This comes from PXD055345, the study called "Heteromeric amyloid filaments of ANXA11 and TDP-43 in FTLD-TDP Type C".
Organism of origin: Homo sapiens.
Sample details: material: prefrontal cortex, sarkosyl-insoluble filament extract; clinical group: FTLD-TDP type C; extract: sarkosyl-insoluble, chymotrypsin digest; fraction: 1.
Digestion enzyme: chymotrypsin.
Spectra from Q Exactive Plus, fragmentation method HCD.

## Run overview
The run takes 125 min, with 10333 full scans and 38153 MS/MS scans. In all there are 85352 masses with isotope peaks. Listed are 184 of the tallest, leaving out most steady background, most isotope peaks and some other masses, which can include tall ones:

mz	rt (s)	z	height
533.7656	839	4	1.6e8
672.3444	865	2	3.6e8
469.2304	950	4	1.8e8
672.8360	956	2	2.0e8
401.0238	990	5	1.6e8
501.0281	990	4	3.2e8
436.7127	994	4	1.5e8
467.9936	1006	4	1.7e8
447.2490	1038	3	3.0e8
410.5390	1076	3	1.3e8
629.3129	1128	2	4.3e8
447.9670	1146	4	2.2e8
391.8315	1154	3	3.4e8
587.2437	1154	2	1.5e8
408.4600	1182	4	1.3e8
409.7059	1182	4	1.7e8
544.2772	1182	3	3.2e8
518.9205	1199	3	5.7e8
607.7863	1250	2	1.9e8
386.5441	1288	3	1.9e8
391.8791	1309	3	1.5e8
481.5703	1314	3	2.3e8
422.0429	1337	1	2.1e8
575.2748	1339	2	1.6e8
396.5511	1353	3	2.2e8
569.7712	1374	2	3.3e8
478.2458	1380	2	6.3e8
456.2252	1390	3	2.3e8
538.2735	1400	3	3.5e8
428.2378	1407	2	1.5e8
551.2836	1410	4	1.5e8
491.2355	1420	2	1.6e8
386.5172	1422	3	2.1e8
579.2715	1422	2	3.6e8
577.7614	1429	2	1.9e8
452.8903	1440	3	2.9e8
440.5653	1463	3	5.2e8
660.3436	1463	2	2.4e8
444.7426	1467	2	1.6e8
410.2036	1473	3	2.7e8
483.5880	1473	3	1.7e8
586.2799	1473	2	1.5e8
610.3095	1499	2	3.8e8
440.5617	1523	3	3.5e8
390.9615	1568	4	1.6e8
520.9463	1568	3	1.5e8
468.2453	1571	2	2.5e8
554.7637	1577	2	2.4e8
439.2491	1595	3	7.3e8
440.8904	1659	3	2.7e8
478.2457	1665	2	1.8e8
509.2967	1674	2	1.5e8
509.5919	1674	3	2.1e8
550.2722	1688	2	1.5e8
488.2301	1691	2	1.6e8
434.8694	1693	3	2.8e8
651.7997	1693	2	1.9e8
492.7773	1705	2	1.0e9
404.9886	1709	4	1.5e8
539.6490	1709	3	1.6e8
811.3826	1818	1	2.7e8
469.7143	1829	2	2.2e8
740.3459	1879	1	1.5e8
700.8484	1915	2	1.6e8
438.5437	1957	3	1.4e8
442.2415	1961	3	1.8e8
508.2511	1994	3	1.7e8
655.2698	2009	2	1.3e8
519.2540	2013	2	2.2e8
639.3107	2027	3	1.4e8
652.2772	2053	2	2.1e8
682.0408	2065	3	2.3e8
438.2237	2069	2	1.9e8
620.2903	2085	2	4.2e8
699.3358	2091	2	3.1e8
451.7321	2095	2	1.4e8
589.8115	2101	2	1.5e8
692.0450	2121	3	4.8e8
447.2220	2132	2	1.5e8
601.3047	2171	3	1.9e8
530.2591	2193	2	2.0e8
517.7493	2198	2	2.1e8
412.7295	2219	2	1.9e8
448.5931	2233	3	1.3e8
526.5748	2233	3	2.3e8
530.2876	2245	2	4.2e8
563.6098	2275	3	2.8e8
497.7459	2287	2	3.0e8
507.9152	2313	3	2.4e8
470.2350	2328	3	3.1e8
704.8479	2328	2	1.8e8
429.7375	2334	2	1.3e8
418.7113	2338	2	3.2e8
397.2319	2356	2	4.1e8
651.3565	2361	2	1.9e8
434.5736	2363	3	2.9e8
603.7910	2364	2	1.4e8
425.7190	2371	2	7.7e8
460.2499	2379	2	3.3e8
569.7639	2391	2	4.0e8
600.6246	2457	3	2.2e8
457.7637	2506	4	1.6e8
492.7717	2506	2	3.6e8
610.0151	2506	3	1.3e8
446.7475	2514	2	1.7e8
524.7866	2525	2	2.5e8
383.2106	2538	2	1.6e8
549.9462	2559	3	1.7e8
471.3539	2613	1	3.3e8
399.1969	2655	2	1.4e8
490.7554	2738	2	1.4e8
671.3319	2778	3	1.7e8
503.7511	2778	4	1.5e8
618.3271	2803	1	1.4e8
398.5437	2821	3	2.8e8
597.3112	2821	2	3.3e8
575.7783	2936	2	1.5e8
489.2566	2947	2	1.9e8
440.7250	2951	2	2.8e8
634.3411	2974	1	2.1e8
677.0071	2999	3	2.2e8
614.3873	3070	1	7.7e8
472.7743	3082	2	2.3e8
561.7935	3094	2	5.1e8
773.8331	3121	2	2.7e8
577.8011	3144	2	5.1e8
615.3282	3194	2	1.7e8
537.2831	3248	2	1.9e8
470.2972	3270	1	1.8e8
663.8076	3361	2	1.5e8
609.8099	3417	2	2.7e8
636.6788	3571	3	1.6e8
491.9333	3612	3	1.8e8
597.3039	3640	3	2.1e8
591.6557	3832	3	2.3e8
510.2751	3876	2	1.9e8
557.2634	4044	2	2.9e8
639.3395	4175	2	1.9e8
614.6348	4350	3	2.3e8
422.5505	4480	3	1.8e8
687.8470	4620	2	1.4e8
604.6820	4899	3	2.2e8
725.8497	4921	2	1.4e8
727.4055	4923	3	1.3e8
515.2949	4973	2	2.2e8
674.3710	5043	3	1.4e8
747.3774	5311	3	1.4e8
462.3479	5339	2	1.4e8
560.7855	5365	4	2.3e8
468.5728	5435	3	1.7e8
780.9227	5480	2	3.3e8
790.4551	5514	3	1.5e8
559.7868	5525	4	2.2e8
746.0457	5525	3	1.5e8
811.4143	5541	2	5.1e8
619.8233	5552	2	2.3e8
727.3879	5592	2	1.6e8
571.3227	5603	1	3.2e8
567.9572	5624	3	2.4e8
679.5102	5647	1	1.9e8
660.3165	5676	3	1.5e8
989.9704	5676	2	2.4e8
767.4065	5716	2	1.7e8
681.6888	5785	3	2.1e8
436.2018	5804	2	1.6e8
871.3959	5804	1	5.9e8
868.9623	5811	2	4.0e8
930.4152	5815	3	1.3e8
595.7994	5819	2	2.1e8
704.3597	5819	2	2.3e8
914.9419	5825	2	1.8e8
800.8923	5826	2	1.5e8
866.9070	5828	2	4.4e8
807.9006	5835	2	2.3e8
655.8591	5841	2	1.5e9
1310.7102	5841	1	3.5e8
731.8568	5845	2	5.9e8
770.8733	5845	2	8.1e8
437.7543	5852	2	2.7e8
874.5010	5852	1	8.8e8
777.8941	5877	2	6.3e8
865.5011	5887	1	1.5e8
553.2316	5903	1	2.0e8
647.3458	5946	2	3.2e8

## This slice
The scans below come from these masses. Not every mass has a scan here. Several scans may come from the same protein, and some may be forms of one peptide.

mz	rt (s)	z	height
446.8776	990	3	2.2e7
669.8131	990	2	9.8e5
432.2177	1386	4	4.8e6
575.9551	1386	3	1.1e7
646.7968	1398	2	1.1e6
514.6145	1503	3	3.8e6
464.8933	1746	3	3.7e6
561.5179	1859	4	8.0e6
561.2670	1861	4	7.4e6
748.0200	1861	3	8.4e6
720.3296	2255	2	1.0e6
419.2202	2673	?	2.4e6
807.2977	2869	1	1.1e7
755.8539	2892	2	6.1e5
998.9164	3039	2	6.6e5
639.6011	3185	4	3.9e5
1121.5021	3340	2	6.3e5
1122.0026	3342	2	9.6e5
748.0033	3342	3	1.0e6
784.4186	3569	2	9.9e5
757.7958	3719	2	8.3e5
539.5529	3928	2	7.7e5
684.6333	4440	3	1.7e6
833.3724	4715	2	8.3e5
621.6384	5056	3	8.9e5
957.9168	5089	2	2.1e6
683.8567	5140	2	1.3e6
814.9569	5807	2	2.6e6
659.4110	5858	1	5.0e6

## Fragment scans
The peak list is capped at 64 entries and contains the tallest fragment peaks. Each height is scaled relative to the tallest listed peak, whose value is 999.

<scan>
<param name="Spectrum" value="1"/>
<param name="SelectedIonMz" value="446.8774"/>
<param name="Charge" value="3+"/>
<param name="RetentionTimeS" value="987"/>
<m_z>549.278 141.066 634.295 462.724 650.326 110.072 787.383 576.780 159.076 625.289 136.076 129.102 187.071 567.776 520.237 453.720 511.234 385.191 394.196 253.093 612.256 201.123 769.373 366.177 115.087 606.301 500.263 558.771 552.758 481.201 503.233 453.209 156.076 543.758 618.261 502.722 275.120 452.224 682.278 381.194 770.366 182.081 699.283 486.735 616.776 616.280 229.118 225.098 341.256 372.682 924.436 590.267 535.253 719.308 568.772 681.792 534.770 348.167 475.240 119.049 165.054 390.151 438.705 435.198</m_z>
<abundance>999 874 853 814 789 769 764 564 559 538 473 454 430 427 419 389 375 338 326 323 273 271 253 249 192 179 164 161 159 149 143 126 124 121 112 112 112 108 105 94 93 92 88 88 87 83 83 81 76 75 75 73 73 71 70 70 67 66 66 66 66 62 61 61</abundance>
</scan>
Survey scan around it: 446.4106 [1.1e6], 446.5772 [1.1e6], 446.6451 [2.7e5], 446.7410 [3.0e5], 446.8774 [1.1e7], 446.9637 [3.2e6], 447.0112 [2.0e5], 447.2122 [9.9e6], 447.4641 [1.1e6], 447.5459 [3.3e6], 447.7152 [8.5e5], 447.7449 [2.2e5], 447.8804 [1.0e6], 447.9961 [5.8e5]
Assignment: ADIDHHTPRNY
Confidence: near certain, 99%
Source protein: Protein piccolo (PCLO, Q9Y6V0)
What each peak is:
y4: 549.278
y10^2: 634.295
y7^2: 462.724
y5: 650.326
immonium H: 110.072
y6: 787.383
y9^2: 576.780
a2: 159.076
y10-H2O^2: 625.289
immonium Y: 136.076
b2: 187.071
y9-H2O^2: 567.776
y8^2: 520.237
y7-H2O^2: 453.720
y8-H2O^2: 511.234
y6-H2O^2: 385.191
y6^2: 394.196
DH internal: 253.093
DI-CO internal: 201.123
y6-H2O: 769.373
IDH internal: 366.177
DIDH internal: 481.201
IDHH internal: 503.233
y3: 452.224
y1: 182.081
DI internal: 229.118
DH-CO internal: 225.098
y7: 924.436
DHH internal: 390.151
y3-NH3: 435.198

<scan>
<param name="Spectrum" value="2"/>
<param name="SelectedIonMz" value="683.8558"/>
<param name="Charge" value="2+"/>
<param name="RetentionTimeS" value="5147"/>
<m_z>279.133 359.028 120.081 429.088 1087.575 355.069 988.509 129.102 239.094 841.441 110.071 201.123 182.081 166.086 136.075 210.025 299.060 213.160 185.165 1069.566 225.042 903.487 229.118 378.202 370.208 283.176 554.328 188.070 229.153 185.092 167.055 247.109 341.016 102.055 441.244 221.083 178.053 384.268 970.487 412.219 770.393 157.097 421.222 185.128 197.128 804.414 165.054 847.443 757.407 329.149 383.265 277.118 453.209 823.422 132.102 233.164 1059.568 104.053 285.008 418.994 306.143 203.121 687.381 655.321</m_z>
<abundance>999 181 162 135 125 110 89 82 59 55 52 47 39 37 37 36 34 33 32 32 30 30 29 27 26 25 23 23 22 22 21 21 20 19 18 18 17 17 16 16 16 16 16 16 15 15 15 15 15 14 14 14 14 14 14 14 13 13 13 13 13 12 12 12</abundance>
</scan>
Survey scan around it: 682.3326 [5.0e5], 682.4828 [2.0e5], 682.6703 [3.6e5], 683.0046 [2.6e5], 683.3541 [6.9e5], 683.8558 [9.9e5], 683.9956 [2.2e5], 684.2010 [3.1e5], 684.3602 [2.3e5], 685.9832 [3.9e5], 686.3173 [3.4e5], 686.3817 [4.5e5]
Assignment: SPGKALESAFVPY selected as M+1
Confidence: near certain, 99%
Source protein: Protein piccolo (PCLO, Q9Y6V0)
What each peak is:
y2: 279.133
immonium F: 120.081
b11: 1087.575
b10: 988.509
b9: 841.441
y1: 182.081
immonium Y: 136.075
b11-H2O: 1069.566
y3: 378.202
b4: 370.208
PGK internal: 283.176
b6: 554.328
b2: 185.092
immonium E: 102.055
b5: 441.244
b10-H2O: 970.487
b9-H2O^2: 412.219
a2: 157.097
b9^2: 421.222
AL internal: 185.128
VP internal: 197.128
b9-H2O: 823.422
SAF internal: 306.143

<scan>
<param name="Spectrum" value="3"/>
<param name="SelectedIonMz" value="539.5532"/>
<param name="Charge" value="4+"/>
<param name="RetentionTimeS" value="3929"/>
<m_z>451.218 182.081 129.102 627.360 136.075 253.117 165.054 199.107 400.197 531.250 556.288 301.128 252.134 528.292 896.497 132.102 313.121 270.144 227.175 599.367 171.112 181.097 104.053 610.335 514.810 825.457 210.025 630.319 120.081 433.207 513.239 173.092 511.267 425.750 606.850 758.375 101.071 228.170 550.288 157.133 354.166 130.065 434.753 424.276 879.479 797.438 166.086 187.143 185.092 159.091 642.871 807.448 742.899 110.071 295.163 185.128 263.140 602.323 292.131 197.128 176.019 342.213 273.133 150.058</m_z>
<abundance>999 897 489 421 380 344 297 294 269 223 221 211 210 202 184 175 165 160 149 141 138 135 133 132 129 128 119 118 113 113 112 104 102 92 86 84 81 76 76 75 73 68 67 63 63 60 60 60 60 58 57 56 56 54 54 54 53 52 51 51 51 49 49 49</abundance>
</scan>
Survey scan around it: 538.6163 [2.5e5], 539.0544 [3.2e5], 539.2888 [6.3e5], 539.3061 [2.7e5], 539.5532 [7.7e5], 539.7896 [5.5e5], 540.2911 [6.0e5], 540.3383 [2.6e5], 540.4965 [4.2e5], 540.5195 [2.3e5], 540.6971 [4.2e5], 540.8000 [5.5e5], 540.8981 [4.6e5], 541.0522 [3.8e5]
Assignment: RADSTVQLAPSPPKSPKVLY selected as M+1
Confidence: very likely, 90%
Source protein: Protein piccolo (PCLO, Q9Y6V0)
What each peak is:
y1: 182.081
immonium Y: 136.075
b5: 531.250
y9^2: 514.810
b6: 630.319
b5-H2O: 513.239
b10-H2O^2: 511.267
y11^2: 606.850
b7: 758.375
immonium Q: 101.071
y2: 295.163
a6: 602.323

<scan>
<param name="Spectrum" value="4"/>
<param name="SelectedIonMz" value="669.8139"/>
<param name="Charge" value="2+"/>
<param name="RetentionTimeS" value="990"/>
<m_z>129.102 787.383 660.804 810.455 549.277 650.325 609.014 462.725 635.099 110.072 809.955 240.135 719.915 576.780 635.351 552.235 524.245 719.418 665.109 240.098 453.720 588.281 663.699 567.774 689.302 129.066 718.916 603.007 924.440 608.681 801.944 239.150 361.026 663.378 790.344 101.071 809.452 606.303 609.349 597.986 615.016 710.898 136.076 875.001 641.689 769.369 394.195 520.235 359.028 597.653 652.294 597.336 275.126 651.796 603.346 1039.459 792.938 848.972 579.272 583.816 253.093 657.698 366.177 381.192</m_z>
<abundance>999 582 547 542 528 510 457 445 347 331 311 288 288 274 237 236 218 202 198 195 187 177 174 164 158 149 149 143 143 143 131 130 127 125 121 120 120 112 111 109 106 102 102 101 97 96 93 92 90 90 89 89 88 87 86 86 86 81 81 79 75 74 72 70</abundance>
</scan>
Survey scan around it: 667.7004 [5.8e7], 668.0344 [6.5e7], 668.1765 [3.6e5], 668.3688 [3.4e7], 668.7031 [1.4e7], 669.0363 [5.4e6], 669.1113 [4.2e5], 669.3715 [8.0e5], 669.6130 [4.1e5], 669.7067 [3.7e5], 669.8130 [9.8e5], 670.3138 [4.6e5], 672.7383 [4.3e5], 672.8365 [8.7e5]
Same neutral mass as scan 1, in a different charge state and at about the same time. Shared peaks include that scan's y4, y5, y6, y6^2, y7, y7^2, y8^2 and y9^2.
Assignment: ADIDHHTPRNY
Confidence: near certain, 99%
Source protein: Protein piccolo (PCLO, Q9Y6V0)
What each peak is:
y6: 787.383
p-H2O^2: 660.804
y4: 549.277
y5: 650.325
y7^2: 462.725
immonium H: 110.072
y9^2: 576.780
b5: 552.235
a5: 524.245
y7-H2O^2: 453.720
y9-H2O^2: 567.774
b6: 689.302
y7: 924.440
b7: 790.344
immonium Y: 136.076
y6-H2O: 769.369
y6^2: 394.195
y8^2: 520.235
y8: 1039.459
b10^2: 579.272
IDH internal: 366.177

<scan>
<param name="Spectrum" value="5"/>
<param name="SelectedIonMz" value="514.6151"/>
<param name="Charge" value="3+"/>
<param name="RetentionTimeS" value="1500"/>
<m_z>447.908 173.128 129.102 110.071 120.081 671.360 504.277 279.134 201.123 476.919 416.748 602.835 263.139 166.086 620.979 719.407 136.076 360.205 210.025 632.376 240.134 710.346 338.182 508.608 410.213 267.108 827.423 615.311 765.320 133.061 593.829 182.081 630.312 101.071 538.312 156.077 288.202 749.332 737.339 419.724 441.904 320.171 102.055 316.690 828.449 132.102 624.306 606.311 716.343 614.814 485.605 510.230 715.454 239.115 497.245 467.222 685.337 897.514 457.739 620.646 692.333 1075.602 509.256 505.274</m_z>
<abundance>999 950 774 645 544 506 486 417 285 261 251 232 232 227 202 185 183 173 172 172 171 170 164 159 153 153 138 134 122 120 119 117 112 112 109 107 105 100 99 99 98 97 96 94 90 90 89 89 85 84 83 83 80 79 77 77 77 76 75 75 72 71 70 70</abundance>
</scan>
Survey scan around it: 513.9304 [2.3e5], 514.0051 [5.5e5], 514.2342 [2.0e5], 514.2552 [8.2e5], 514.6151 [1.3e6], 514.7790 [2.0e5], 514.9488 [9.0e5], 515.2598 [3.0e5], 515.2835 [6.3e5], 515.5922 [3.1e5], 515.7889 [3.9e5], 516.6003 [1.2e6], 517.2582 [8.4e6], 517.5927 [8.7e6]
Assignment: SLHEKDLSKTDRL
Confidence: near certain, 99%
Source protein: Protein piccolo (PCLO, Q9Y6V0)
What each peak is:
y11^3: 447.908
a2: 173.128
immonium H: 110.071
y11^2: 671.360
y4: 504.277
b2: 201.123
y7^2: 416.748
y10^2: 602.835
y6: 719.407
y6^2: 360.205
y5: 632.376
b6: 710.346
b3: 338.182
p-H2O^3: 508.608
HE internal: 267.108
y10-H2O^2: 593.829
y9^2: 538.312
y2: 288.202
b3-H2O: 320.171
immonium E: 102.055
y5^2: 316.690
y1: 132.102
y12^3: 485.605
HEKD internal: 510.230
HE-CO internal: 239.115
b4: 467.222
b6-H2O: 692.333
y9: 1075.602

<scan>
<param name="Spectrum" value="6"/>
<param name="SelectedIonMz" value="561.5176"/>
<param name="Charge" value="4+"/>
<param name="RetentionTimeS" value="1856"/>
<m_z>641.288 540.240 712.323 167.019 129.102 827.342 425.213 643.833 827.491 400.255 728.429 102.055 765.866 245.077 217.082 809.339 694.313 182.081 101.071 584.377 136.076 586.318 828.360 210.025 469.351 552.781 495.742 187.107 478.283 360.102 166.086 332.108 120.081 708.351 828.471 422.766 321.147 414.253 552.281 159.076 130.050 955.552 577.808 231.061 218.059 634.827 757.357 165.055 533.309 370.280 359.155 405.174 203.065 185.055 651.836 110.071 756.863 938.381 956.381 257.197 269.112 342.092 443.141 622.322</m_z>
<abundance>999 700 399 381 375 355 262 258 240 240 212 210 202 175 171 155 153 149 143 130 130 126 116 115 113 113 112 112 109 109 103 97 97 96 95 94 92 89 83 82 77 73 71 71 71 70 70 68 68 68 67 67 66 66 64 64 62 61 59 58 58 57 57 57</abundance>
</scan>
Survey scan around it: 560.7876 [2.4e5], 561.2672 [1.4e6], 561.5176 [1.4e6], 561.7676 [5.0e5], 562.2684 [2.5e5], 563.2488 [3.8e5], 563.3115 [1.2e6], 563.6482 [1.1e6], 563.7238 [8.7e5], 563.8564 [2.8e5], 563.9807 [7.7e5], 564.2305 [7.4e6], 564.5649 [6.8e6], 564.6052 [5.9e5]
Assignment: KKIVDSGVQTDDEDATDRSY selected as M+1
Confidence: near certain, 99%
Source protein: Protein piccolo (PCLO, Q9Y6V0)
What each peak is:
y5: 641.288
y4: 540.240
y6: 712.323
b2^2: 129.102
y7: 827.342
y3: 425.213
b12^2: 643.833
b8: 827.491
b7: 728.429
immonium E: 102.055
b14^2: 765.866
DE internal: 245.077
TD internal: 217.082
y7-H2O: 809.339
y6-H2O: 694.313
y1: 182.081
immonium Q: 101.071
b5: 584.377
immonium Y: 136.076
b11^2: 586.318
b4: 469.351
b9^2: 478.283
DDE internal: 360.102
TDD internal: 332.108
b13^2: 708.351
y5^2: 321.147
b8^2: 414.253
b9: 955.552
b11-NH3^2: 577.808
DD internal: 231.061
b12-H2O^2: 634.827
b14-NH3^2: 757.357
b3: 370.280
VDSG internal: 359.155
y7-H2O^2: 405.174
DS internal: 203.065
DS-H2O internal: 185.055
b14-H2O^2: 756.863
y8-H2O: 938.381
y8: 956.381
b2: 257.197
y2: 269.112
DDE-H2O internal: 342.092

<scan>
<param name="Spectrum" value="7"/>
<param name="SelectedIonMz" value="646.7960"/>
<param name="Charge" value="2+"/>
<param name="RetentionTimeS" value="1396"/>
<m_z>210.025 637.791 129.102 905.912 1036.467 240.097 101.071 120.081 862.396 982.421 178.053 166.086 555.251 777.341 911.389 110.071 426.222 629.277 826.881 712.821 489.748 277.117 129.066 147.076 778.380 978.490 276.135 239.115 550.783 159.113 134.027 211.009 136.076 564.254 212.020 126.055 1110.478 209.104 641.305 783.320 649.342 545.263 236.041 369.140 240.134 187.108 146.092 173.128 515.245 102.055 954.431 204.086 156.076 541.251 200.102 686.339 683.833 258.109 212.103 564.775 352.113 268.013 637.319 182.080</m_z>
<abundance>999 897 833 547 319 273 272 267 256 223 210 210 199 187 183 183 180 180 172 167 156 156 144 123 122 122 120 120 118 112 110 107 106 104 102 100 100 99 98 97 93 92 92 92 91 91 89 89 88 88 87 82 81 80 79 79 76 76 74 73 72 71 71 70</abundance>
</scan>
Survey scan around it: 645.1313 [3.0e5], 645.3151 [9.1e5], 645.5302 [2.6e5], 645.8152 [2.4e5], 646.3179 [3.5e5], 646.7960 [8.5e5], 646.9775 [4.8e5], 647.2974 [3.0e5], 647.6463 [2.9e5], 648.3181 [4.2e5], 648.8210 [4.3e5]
Assignment: QQEEERQAQF
Confidence: very likely, 90%
Source protein: Protein piccolo (PCLO, Q9Y6V0)
What each peak is:
p-H2O^2: 637.791
y8: 1036.467
b2-NH3: 240.097
a1: 101.071
immonium F: 120.081
b8-NH3: 982.421
y1: 166.086
b9-H2O^2: 555.251
b7-NH3: 911.389
y2-NH3: 277.117
y6: 778.380
y2-H2O: 276.135
b2-H2O: 239.115
b9^2: 564.254
b9-NH3: 1110.478
b6-NH3: 783.320
y5: 649.342
b3-NH3: 369.140
immonium E: 102.055

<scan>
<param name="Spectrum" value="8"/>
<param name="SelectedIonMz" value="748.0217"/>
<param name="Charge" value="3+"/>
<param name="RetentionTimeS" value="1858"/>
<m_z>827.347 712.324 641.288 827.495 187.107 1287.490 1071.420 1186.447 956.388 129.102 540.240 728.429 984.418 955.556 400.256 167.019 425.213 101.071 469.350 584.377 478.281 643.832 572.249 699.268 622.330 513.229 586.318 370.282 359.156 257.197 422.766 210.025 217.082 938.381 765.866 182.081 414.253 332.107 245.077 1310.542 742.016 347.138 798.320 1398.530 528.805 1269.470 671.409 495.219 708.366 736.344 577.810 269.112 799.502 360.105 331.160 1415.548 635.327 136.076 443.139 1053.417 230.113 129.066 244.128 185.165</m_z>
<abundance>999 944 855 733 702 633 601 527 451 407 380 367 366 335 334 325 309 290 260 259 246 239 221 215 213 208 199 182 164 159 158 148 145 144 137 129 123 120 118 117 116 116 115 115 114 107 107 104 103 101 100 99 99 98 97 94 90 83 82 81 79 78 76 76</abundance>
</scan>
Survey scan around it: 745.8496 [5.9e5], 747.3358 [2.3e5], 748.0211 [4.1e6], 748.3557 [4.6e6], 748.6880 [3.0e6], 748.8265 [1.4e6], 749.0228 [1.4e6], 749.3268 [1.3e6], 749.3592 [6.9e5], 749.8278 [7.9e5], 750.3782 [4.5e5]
Assignment: KKIVDSGVQTDDEDATDRSY
Confidence: near certain, 99%
Source protein: Protein piccolo (PCLO, Q9Y6V0)
What each peak is:
y7: 827.347
y6: 712.324
y5: 641.288
b8: 827.495
y11: 1287.490
y9: 1071.420
y10: 1186.447
y8: 956.388
b2^2: 129.102
y4: 540.240
b7: 728.429
y18-H2O^2: 984.418
b9: 955.556
y3: 425.213
immonium Q: 101.071
b4: 469.350
b5: 584.377
b9^2: 478.281
b12^2: 643.832
b11^2: 586.318
b3: 370.282
VDSG internal: 359.156
b2: 257.197
TD internal: 217.082
y8-H2O: 938.381
b14^2: 765.866
y1: 182.081
b8^2: 414.253
TDD internal: 332.107
DE internal: 245.077
p-H2O^3: 742.016
y12-NH3: 1398.530
b10^2: 528.805
b6: 671.409
b11-NH3^2: 577.810
y2: 269.112
a8: 799.502
DDE internal: 360.105
y12: 1415.548
immonium Y: 136.076
y9-H2O: 1053.417
QT internal: 230.113
SGV internal: 244.128

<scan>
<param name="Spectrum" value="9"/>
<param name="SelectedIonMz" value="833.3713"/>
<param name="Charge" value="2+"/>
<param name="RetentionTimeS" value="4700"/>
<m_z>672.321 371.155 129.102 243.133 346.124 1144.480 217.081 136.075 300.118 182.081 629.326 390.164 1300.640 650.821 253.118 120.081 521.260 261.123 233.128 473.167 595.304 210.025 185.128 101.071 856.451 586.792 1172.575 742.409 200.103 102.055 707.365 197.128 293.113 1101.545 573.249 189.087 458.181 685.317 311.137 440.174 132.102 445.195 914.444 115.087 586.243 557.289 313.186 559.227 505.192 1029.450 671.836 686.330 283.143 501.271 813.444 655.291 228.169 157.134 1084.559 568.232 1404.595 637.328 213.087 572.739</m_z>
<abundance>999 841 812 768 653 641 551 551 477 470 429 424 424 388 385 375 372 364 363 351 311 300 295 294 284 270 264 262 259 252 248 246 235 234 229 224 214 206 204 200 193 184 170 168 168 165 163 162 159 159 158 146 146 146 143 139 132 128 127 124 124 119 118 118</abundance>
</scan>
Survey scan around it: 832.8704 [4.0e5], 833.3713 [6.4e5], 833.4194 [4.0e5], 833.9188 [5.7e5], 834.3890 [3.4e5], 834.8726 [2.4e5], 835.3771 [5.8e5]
Assignment: VKAEEDPMEDPYEL selected as M+1
Confidence: near certain, 99%
Source protein: Protein piccolo (PCLO, Q9Y6V0)
What each peak is:
b6: 672.321
y2-H2O: 243.133
b10: 1144.480
immonium Y: 136.075
PYE internal: 390.164
y4: 521.260
EDPM internal: 473.167
immonium E: 102.055
y1: 132.102
b5: 557.289
EDPY internal: 505.192
b9: 1029.450
b6-NH3: 655.291
b2: 228.169
b12: 1404.595
b10^2: 572.739

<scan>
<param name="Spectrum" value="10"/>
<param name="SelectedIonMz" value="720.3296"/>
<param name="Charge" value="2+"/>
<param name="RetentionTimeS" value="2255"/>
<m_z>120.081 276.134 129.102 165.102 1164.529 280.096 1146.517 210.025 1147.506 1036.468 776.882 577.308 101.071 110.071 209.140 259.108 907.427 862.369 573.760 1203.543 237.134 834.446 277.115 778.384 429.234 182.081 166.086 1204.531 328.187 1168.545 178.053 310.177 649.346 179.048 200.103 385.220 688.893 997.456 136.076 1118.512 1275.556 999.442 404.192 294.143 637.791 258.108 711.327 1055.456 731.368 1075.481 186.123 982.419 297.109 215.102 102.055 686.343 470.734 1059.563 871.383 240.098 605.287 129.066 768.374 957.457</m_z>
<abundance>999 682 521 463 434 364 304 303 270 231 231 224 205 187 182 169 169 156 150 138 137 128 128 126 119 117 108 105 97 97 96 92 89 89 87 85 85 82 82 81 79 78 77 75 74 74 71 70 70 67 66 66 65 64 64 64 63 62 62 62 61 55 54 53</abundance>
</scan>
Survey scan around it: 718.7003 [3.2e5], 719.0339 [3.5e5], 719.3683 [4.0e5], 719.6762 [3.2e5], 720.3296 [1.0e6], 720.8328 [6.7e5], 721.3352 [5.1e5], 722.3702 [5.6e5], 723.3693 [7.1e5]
Relative to scan 7, the neutral mass is about 147.07 Da heavier. Recurring here: that scan's y1, y5, y6 and y8. Shifted by that mass, divided by the ion's charge: that scan's b9^2 to 637.791 (b10^2 here).
Assignment: FQQEEERQAQF
Confidence: near certain, 99%
Source protein: Protein piccolo (PCLO, Q9Y6V0)
What each peak is:
immonium F: 120.081
b2: 276.134
y9: 1164.529
b9: 1146.517
y9-NH3: 1147.506
y8: 1036.468
immonium Q: 101.071
b2-NH3: 259.108
y7: 907.427
b9^2: 573.760
y2-NH3: 277.115
y6: 778.384
y1: 166.086
y5: 649.346
QA internal: 200.103
y10-NH3: 1275.556
b3: 404.192
y2: 294.143
b10^2: 637.791
QE internal: 258.108
p-H2O^2: 711.327
b8: 1075.481
immonium E: 102.055
QE-H2O internal: 240.098

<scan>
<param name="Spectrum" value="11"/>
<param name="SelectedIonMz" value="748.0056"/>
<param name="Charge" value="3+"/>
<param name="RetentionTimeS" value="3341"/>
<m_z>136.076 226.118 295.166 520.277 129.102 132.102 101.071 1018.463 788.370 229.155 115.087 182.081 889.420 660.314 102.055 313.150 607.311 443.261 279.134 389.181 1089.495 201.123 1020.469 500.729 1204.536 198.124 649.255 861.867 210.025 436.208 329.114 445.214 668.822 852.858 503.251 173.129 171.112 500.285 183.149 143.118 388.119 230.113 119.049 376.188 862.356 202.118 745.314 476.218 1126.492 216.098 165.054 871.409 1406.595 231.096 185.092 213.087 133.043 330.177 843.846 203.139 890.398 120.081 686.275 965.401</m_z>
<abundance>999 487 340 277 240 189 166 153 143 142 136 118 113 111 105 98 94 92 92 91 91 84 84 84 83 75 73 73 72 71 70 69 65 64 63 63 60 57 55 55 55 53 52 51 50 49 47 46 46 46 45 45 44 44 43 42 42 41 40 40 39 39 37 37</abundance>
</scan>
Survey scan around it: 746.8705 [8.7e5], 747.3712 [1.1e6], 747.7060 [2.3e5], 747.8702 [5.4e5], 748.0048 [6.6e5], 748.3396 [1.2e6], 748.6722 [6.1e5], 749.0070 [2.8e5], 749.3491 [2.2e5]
Assignment: KGGSLGC[Carbamidomethyl]QTEADSDTQSPQYL
Confidence: very likely, 90%
Source protein: Protein piccolo (PCLO, Q9Y6V0)
What each peak is:
immonium Y: 136.076
b3-NH3: 226.118
y2: 295.166
y4: 520.277
y1: 132.102
immonium Q: 101.071
b10: 1018.463
b8: 788.370
b9: 889.420
b7: 660.314
immonium E: 102.055
b4-NH3: 313.150
y5: 607.311
b5: 443.261
PQY internal: 389.181
b11: 1089.495
SL internal: 201.123
y9-H2O: 1020.469
b10-H2O^2: 500.729
b12: 1204.536
b17^2: 861.867
b9-H2O^2: 436.208
b9^2: 445.214
b17-H2O^2: 852.858
y4-NH3: 503.251
SL-CO internal: 173.129
LG internal: 171.112
b6: 500.285
LG-CO internal: 143.118
QT internal: 230.113
QT-CO internal: 202.118
b15-H2O^2: 745.314
SPQY internal: 476.218
QS internal: 216.098
b9-H2O: 871.409
b14: 1406.595
TE internal: 231.096
SP internal: 185.092
TE-H2O internal: 213.087
immonium C(cam): 133.043
b4: 330.177

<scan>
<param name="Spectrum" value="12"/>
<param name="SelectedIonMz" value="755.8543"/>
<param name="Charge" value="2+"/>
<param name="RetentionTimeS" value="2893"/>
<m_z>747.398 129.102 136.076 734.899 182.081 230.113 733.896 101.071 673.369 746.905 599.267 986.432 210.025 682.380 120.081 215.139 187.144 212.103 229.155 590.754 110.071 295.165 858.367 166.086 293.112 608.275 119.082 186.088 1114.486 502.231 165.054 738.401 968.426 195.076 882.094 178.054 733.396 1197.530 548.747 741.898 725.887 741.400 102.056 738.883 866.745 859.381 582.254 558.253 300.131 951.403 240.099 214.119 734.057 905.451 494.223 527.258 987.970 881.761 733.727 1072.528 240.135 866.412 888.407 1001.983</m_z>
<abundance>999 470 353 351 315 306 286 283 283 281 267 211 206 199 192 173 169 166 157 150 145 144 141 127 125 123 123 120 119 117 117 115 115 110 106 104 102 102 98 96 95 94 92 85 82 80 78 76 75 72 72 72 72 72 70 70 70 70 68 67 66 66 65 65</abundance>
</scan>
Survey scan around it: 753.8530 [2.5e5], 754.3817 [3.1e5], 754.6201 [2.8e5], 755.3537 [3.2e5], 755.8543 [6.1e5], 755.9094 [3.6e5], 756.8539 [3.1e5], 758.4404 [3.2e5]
Assignment: TQQSHFEQQTLY selected as M+1
Confidence: near certain, 99%
Source protein: Protein piccolo (PCLO, Q9Y6V0)
What each peak is:
immonium Y: 136.076
y1: 182.081
b2: 230.113
immonium Q: 101.071
b10-H2O^2: 599.267
b8: 986.432
immonium F: 120.081
b2-H2O: 212.103
immonium H: 110.071
y2: 295.165
b7: 858.367
b10^2: 608.275
b9: 1114.486
b8-H2O: 968.426
b10-H2O: 1197.530
b9-H2O^2: 548.747
immonium E: 102.056
b5: 582.254

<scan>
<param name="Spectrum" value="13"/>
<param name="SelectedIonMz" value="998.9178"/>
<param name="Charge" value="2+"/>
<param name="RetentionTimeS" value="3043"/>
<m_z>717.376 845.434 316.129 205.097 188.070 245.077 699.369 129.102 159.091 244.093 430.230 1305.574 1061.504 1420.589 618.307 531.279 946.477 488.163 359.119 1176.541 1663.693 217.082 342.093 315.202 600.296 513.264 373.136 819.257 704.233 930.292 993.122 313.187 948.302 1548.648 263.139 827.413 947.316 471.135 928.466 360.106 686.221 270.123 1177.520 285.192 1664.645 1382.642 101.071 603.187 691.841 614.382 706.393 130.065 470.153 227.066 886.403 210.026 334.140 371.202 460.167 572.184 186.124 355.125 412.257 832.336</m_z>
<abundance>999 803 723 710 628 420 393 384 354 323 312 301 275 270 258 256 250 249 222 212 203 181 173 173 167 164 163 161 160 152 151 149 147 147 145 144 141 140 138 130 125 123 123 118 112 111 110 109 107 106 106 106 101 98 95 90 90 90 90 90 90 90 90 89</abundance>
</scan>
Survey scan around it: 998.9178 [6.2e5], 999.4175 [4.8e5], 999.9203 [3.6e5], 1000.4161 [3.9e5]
Assignment: KSVDTSVQTDDEDQDEW
Confidence: near certain, 99%
Source protein: Protein piccolo (PCLO, Q9Y6V0)
What each peak is:
b7: 717.376
b8: 845.434
y2-H2O: 316.129
y1: 205.097
DE internal: 245.077
b7-H2O: 699.369
immonium W: 159.091
DQ internal: 244.093
b4: 430.230
b12: 1305.574
b10: 1061.504
b13: 1420.589
b6: 618.307
b5: 531.279
b9: 946.477
DEDQ internal: 488.163
DQD internal: 359.119
b11: 1176.541
b15: 1663.693
DT internal: 217.082
DDE-H2O internal: 342.093
b3: 315.202
b6-H2O: 600.296
b5-H2O: 513.264
EDQ internal: 373.136
b14: 1548.648
b8-H2O: 827.413
b9-H2O: 928.466
DDE internal: 360.106
y14-H2O: 1664.645
immonium Q: 101.071
DE-H2O internal: 227.066
y2: 334.140
QTDD internal: 460.167
EDQ-H2O internal: 355.125
b15^2: 832.336

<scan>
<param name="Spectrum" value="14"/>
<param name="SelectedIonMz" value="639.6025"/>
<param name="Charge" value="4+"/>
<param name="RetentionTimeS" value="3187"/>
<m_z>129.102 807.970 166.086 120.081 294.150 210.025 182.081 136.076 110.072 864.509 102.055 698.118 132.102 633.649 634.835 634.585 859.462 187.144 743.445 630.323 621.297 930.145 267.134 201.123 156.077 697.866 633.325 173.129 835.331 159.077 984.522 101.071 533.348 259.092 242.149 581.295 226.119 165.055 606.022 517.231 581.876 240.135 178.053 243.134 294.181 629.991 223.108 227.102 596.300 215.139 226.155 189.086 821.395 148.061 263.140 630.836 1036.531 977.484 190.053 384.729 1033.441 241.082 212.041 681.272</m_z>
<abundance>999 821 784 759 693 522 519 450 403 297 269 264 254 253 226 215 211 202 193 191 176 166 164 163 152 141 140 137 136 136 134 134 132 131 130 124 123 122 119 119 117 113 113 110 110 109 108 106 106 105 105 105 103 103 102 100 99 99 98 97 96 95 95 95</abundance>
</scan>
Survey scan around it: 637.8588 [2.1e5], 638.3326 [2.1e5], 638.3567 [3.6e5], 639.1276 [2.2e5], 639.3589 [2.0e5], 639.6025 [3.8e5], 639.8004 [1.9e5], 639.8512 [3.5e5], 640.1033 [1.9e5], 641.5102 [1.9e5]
Assignment: KKVKRTLPNPPPEEISTGTQSTF
Confidence: very likely, 90%
Source protein: Protein piccolo (PCLO, Q9Y6V0)
What each peak is:
b2^2: 129.102
b14^2: 807.970
y1: 166.086
immonium F: 120.081
b15^2: 864.509
immonium E: 102.055
b13^2: 743.445
y2: 267.134
immonium Q: 101.071
b9^2: 533.348
b10^2: 581.876

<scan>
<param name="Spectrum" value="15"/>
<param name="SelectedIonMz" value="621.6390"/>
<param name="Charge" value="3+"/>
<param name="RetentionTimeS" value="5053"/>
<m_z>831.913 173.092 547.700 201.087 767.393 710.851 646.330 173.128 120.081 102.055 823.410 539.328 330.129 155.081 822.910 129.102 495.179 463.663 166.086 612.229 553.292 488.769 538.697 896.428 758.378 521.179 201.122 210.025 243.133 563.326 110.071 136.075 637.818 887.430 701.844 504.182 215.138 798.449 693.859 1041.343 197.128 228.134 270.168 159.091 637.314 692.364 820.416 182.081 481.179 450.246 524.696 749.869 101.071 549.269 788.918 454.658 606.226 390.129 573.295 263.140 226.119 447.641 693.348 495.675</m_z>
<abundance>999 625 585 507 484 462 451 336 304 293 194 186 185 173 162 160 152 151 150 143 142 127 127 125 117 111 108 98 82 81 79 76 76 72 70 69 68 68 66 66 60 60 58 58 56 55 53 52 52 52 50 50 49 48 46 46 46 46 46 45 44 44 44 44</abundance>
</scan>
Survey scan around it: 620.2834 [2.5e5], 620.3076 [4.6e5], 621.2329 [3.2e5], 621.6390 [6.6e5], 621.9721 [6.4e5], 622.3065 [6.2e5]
Assignment: AEELEWERQEIQRF
Confidence: near certain, 99%
Source protein: Protein piccolo (PCLO, Q9Y6V0)
What each peak is:
y12^2: 831.913
a2: 173.092
b2: 201.087
y11^2: 767.393
y10^2: 710.851
y9^2: 646.330
immonium F: 120.081
immonium E: 102.055
y12-H2O^2 13C: 823.410
b3: 330.129
y12-H2O^2: 822.910
y1: 166.086
y8^2: 553.292
y7^2: 488.769
y13^2: 896.428
EL internal: 243.133
y4: 563.326
y9-NH3^2: 637.818
y13-H2O^2: 887.430
y10-H2O^2: 701.844
EL-CO internal: 215.138
immonium W: 159.091
y3: 450.246
immonium Q: 101.071

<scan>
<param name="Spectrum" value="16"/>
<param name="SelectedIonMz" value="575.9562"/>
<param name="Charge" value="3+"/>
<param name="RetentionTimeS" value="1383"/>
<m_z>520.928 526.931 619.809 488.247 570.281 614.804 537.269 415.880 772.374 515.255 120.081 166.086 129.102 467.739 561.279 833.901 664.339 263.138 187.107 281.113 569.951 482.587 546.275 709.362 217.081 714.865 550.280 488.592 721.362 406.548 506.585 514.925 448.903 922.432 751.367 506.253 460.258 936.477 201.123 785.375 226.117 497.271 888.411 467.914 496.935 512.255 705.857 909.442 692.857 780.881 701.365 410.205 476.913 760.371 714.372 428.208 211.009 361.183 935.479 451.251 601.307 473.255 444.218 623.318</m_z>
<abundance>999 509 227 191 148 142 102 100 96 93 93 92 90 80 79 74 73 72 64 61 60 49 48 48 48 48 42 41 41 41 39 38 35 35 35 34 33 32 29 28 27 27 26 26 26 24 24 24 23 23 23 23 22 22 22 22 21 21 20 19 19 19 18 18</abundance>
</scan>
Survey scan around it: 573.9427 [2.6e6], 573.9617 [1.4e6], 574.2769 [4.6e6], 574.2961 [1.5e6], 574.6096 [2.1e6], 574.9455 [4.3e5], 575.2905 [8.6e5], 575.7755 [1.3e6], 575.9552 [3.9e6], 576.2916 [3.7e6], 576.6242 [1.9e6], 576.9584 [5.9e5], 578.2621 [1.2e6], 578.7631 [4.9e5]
Assignment: RTTETRRSQEVTDF
Confidence: very likely, 90%
Source protein: Protein piccolo (PCLO, Q9Y6V0)
What each peak is:
y10^2: 619.809
b4: 488.247
p-NH3^3: 570.281
b10-NH3^2: 614.804
b13-NH3^2: 772.374
immonium F: 120.081
y1: 166.086
b11-NH3^2: 664.339
y2: 281.113
p-H2O^3: 569.951
b12-NH3^2: 714.865
b9-NH3^2: 550.280
y13^2: 785.375
b13^2: 780.881
b12-H2O^2: 714.372
b7^2: 451.251
b10^2: 623.318

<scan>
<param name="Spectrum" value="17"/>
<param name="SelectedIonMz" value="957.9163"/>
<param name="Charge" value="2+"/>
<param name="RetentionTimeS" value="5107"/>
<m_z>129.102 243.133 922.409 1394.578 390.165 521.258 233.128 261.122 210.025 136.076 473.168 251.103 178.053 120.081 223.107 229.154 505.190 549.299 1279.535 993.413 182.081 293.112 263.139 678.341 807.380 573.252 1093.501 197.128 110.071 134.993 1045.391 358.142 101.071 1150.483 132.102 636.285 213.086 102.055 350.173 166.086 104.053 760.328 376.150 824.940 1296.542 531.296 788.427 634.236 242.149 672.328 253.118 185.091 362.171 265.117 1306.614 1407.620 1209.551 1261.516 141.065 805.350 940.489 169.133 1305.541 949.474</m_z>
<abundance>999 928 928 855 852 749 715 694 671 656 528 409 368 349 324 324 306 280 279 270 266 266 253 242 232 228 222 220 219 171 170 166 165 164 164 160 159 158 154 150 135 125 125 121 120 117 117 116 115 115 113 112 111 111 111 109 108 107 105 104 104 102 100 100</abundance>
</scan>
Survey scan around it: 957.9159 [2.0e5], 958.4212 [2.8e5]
Assignment: SYVKAEEDPMEDPYEL
Confidence: near certain, 99%
Source protein: Protein piccolo (PCLO, Q9Y6V0)
What each peak is:
y2-H2O: 243.133
b8: 922.409
b12: 1394.578
PYE internal: 390.165
y4: 521.258
immonium Y: 136.076
EDPM internal: 473.168
b2: 251.103
a2: 223.107
EDPY internal: 505.190
b5: 549.299
b11: 1279.535
y8: 993.413
b6: 678.341
b7: 807.380
PME internal: 358.142
b10: 1150.483
y1: 132.102
y5: 636.285
immonium E: 102.055
b3: 350.173
immonium M: 104.053
DPY internal: 376.150
b5-H2O: 531.296
b11-H2O: 1261.516

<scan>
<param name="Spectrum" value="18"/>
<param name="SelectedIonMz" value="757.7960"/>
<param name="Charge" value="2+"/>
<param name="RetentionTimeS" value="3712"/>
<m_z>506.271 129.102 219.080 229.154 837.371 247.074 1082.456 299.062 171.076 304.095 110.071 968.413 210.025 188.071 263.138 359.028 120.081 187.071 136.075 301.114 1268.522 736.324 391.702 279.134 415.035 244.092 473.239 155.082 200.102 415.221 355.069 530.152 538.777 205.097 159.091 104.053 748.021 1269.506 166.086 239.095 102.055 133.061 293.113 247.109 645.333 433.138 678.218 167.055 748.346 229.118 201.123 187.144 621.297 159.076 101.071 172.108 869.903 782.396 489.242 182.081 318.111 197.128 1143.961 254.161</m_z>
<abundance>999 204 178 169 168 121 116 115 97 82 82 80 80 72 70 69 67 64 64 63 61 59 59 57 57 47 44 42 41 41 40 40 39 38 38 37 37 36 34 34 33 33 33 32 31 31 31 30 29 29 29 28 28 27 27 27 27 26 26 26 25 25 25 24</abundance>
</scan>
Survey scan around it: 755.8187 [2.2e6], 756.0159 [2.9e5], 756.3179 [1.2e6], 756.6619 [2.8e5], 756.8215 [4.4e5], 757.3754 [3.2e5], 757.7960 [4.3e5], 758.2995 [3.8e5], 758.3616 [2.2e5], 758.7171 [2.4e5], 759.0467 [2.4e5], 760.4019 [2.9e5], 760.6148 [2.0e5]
Assignment: DMGENMTDDPRSF
Confidence: near certain, 99%
Source protein: Protein piccolo (PCLO, Q9Y6V0)
What each peak is:
y4: 506.271
a2: 219.080
y7: 837.371
b2: 247.074
y9: 1082.456
b3: 304.095
y8: 968.413
immonium F: 120.081
GE internal: 187.071
GEN internal: 301.114
y11: 1268.522
y6: 736.324
EN internal: 244.092
b5-NH3: 530.152
immonium M: 104.053
y1: 166.086
immonium E: 102.055
b4: 433.138
b6: 678.218
y5: 621.297
GE-CO internal: 159.076
y4-NH3: 489.242
MGE internal: 318.111
PR internal: 254.161

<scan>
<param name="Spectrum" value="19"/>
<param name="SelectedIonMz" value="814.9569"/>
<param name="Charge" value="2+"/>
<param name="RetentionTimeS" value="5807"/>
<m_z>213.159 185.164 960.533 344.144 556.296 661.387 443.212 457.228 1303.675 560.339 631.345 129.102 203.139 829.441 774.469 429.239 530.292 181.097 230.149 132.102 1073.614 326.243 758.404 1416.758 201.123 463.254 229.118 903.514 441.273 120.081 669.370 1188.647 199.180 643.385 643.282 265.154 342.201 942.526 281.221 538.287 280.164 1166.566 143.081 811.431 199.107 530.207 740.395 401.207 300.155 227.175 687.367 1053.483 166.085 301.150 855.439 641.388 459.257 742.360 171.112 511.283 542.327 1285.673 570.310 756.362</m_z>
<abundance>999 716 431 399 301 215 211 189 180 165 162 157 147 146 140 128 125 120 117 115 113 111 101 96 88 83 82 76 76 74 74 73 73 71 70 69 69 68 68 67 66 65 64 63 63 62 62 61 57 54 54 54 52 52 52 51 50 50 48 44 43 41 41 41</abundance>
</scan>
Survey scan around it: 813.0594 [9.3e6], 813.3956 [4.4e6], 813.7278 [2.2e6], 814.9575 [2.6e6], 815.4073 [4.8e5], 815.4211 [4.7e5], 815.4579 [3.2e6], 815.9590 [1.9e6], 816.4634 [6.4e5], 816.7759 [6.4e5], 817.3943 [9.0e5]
Assignment: VLIDDIGEITKGTAAL
Confidence: near certain, 99%
Source protein: Protein piccolo (PCLO, Q9Y6V0)
What each peak is:
b2: 213.159
a2: 185.164
y10: 960.533
IDD internal: 344.144
b5: 556.296
y7: 661.387
LIDD internal: 457.228
y13: 1303.675
y6: 560.339
y2: 203.139
y8: 774.469
TK internal: 230.149
y1: 132.102
y11: 1073.614
b3: 326.243
y14: 1416.758
ID-CO internal: 201.123
ID internal: 229.118
y9: 903.514
b4: 441.273
y12: 1188.647
LI-CO internal: 199.180
y7-H2O: 643.385
LID internal: 342.201
y10-H2O: 942.526
b5-H2O: 538.287
AA internal: 143.081
b15-H2O^2: 740.395
IGE internal: 300.155
LI internal: 227.175
GTAA internal: 301.150
b8: 855.439
IG internal: 171.112
y6-H2O: 542.327
y13-H2O: 1285.673

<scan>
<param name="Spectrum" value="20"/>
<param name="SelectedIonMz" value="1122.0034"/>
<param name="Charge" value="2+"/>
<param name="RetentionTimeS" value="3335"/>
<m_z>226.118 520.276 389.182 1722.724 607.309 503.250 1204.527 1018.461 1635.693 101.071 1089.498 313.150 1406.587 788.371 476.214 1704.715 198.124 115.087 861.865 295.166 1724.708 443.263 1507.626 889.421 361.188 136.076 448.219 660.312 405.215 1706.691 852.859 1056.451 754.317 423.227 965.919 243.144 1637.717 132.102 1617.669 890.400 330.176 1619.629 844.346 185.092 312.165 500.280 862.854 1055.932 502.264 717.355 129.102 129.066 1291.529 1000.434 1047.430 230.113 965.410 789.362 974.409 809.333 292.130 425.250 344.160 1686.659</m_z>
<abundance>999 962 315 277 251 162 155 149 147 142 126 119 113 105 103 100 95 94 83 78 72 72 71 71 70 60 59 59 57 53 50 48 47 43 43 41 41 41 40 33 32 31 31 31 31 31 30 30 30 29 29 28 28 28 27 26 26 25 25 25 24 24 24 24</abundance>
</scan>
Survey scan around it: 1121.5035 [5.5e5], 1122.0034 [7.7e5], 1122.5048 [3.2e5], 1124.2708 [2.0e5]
Assignment: KGGSLGC[Carbamidomethyl]QTEADSDTQSPQYL selected as M+1
Confidence: near certain, 99%
Source protein: Protein piccolo (PCLO, Q9Y6V0)
What each peak is:
b3-NH3: 226.118
y4: 520.276
PQY internal: 389.182
b17: 1722.724
y5: 607.309
y4-NH3: 503.250
b12: 1204.527
b10: 1018.461
b16: 1635.693
immonium Q: 101.071
b11: 1089.498
b4-NH3: 313.150
b14: 1406.587
b8: 788.371
SPQY internal: 476.214
b17-H2O: 1704.715
b17^2: 861.865
y2: 295.166
y15-H2O: 1724.708
b5: 443.263
b15: 1507.626
b9: 889.421
immonium Y: 136.076
b7: 660.312
y3-H2O: 405.215
b17-H2O^2: 852.859
b15^2: 754.317
y3: 423.227
b19-NH3^2: 965.919
b3: 243.144
y1: 132.102
b16-H2O: 1617.669
b4: 330.176
SP internal: 185.092
b4-H2O: 312.165
b6: 500.280
y4-H2O: 502.264
y6-H2O: 717.355
b20-NH3^2: 1047.430
QT internal: 230.113
b19-H2O^2: 965.410
b19^2: 974.409
b16-H2O^2: 809.333
QY internal: 292.130
b5-H2O: 425.250

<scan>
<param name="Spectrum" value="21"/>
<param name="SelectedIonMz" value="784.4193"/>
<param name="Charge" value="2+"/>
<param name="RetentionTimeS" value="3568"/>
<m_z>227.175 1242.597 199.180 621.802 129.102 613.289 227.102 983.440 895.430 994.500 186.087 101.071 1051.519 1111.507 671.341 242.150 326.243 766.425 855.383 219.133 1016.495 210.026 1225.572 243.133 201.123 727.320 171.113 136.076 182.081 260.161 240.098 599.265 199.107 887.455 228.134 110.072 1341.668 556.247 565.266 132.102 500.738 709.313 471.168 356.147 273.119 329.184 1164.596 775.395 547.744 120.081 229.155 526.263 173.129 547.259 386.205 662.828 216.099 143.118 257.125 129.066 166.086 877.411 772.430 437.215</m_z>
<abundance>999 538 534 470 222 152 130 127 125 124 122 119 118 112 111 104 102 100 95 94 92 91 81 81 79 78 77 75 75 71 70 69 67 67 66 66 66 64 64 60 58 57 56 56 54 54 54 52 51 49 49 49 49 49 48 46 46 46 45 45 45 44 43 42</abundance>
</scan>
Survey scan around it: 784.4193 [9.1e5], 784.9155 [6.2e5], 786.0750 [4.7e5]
Assignment: LIVPEEDKQQQQL
Confidence: near certain, 99%
Source protein: Protein piccolo (PCLO, Q9Y6V0)
What each peak is:
b2: 227.175
y10: 1242.597
a2: 199.180
y10^2: 621.802
y10-NH3^2: 613.289
PE internal: 227.102
immonium Q: 101.071
y11^2: 671.341
y2-H2O: 242.150
b3: 326.243
y8: 1016.495
y10-NH3: 1225.572
y2-NH3: 243.133
PEEDKQ internal: 727.320
y2: 260.161
PEEDK internal: 599.265
PE-CO internal: 199.107
y7: 887.455
y11: 1341.668
y1: 132.102
PEED internal: 471.168
PEE internal: 356.147
y11-NH3^2: 662.828
QQ internal: 257.125
y6: 772.430
Likely co-fragmented peptide: EAVHQTTQVGLGQSL (2+), giving y2 219.133, b4 437.215, b8 895.430, b9 994.500, b10 1051.519, b11 1164.596

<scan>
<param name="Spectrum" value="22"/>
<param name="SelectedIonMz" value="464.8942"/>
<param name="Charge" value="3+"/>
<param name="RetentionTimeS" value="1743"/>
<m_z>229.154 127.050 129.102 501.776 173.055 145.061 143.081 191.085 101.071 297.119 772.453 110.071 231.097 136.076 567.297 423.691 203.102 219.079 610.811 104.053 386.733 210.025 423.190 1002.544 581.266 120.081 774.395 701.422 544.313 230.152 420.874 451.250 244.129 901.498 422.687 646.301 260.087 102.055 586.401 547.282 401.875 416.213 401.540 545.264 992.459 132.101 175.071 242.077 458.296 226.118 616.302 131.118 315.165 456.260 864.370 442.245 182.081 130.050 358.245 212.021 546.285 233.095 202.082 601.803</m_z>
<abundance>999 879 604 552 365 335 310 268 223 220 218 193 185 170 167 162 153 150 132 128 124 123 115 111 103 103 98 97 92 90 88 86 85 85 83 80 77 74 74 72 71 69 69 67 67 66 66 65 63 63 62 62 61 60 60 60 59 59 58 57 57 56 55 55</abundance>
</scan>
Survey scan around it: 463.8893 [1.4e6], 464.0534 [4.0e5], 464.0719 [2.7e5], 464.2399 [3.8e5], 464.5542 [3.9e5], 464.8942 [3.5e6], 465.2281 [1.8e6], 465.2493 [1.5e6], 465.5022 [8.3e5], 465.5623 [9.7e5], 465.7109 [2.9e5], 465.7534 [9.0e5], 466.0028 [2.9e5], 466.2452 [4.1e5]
Assignment: GDSMTEADKTKPL
Confidence: near certain, 99%
Source protein: Protein piccolo (PCLO, Q9Y6V0)
What each peak is:
y2: 229.154
y9^2: 501.776
b2: 173.055
a2: 145.061
y7: 772.453
y10^2: 567.297
y11^2: 610.811
immonium M: 104.053
y7^2: 386.733
y9: 1002.544
y6: 701.422
y8^2: 451.250
y8: 901.498
b3: 260.087
immonium E: 102.055
ADKT internal: 416.213
y1: 132.101
b3-H2O: 242.077
y4: 458.296
ADK internal: 315.165
y8-H2O^2: 442.245
KTK internal: 358.245
y11-H2O^2: 601.803

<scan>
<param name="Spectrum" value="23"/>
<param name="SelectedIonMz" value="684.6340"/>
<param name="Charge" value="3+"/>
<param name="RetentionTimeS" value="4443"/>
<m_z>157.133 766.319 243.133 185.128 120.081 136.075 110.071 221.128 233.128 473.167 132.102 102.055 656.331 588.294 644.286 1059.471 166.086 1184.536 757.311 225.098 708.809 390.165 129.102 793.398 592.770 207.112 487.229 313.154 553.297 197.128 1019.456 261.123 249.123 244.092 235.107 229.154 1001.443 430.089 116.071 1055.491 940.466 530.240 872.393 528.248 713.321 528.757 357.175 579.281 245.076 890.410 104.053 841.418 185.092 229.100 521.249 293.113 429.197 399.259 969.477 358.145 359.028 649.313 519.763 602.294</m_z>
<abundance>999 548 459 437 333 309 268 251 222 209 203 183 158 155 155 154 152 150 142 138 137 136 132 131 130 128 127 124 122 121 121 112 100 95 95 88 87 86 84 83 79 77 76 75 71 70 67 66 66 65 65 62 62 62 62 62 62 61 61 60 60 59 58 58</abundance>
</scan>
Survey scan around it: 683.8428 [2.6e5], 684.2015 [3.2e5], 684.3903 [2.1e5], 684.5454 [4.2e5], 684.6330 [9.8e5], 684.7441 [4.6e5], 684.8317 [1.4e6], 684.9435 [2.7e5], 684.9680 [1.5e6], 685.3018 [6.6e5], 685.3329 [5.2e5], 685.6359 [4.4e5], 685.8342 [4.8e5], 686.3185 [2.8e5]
Against scan 17, this peptide measures about 137.06 Da heavier. Shared peaks include that scan's y1. Shifted by that mass: that scan's b3 to 487.229 (b4 here), b8 to 1059.471 (b9 here).
Assignment: HSYVKAEEDPMEDPYEL
Confidence: very likely, 90%
Source protein: Protein piccolo (PCLO, Q9Y6V0)
What each peak is:
b13^2: 766.319
y2-H2O: 243.133
immonium Y: 136.075
immonium H: 110.071
EDPM internal: 473.167
y1: 132.102
immonium E: 102.055
b11^2: 644.286
b9: 1059.471
b13-H2O^2: 757.311
b2: 225.098
b12^2: 708.809
PYE internal: 390.165
b4: 487.229
b9^2: 530.240
immonium M: 104.053
PME internal: 358.145

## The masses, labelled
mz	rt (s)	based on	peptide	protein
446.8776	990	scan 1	ADIDHHTPRNY	PCLO
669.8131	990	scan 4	ADIDHHTPRNY	PCLO
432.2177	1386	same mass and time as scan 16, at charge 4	RTTETRRSQEVTDF	PCLO
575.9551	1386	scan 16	RTTETRRSQEVTDF	PCLO
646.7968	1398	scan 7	QQEEERQAQF	PCLO
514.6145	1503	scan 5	SLHEKDLSKTDRL	PCLO
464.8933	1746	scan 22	GDSMTEADKTKPL	PCLO
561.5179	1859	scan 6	KKIVDSGVQTDDEDATDRSY selected as M+1	PCLO
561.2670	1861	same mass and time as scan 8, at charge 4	KKIVDSGVQTDDEDATDRSY	PCLO
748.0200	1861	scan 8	KKIVDSGVQTDDEDATDRSY	PCLO
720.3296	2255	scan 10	FQQEEERQAQF	PCLO
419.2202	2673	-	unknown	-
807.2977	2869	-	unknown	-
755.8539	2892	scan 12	TQQSHFEQQTLY selected as M+1	PCLO
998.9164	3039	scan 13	KSVDTSVQTDDEDQDEW	PCLO
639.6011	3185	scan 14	KKVKRTLPNPPPEEISTGTQSTF	PCLO
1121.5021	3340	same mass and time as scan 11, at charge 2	KGGSLGC[Carbamidomethyl]QTEADSDTQSPQYL	PCLO
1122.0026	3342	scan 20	KGGSLGC[Carbamidomethyl]QTEADSDTQSPQYL selected as M+1	PCLO
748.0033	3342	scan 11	KGGSLGC[Carbamidomethyl]QTEADSDTQSPQYL	PCLO
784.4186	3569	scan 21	LIVPEEDKQQQQL	PCLO
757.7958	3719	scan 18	DMGENMTDDPRSF	PCLO
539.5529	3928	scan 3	RADSTVQLAPSPPKSPKVLY selected as M+1	PCLO
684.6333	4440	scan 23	HSYVKAEEDPMEDPYEL	PCLO
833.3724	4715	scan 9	VKAEEDPMEDPYEL selected as M+1	PCLO
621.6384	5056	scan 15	AEELEWERQEIQRF	PCLO
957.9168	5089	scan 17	SYVKAEEDPMEDPYEL	PCLO
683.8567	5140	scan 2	SPGKALESAFVPY selected as M+1	PCLO
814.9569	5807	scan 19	VLIDDIGEITKGTAAL	PCLO
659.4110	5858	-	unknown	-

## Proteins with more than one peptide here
- Scans 1, 2, 3, 4, 5, 6, 7, 8, 9, 10, 11, 12, 13, 14, 15, 16, 17, 18, 19, 20, 21, 22 and 23: 20 peptides of Protein piccolo (PCLO, Q9Y6V0). These scans cover residues 3202-3214, 3232-3245, 3269-3279, 3425-3457, 3466-3482, 3498-3510, 3561-3581, 3605-3624, 3631-3643, 3718-3740, 3904-3915, 4036-4062, 4067-4079, 4081-4094 and 4105-4121 of its 5142 residues.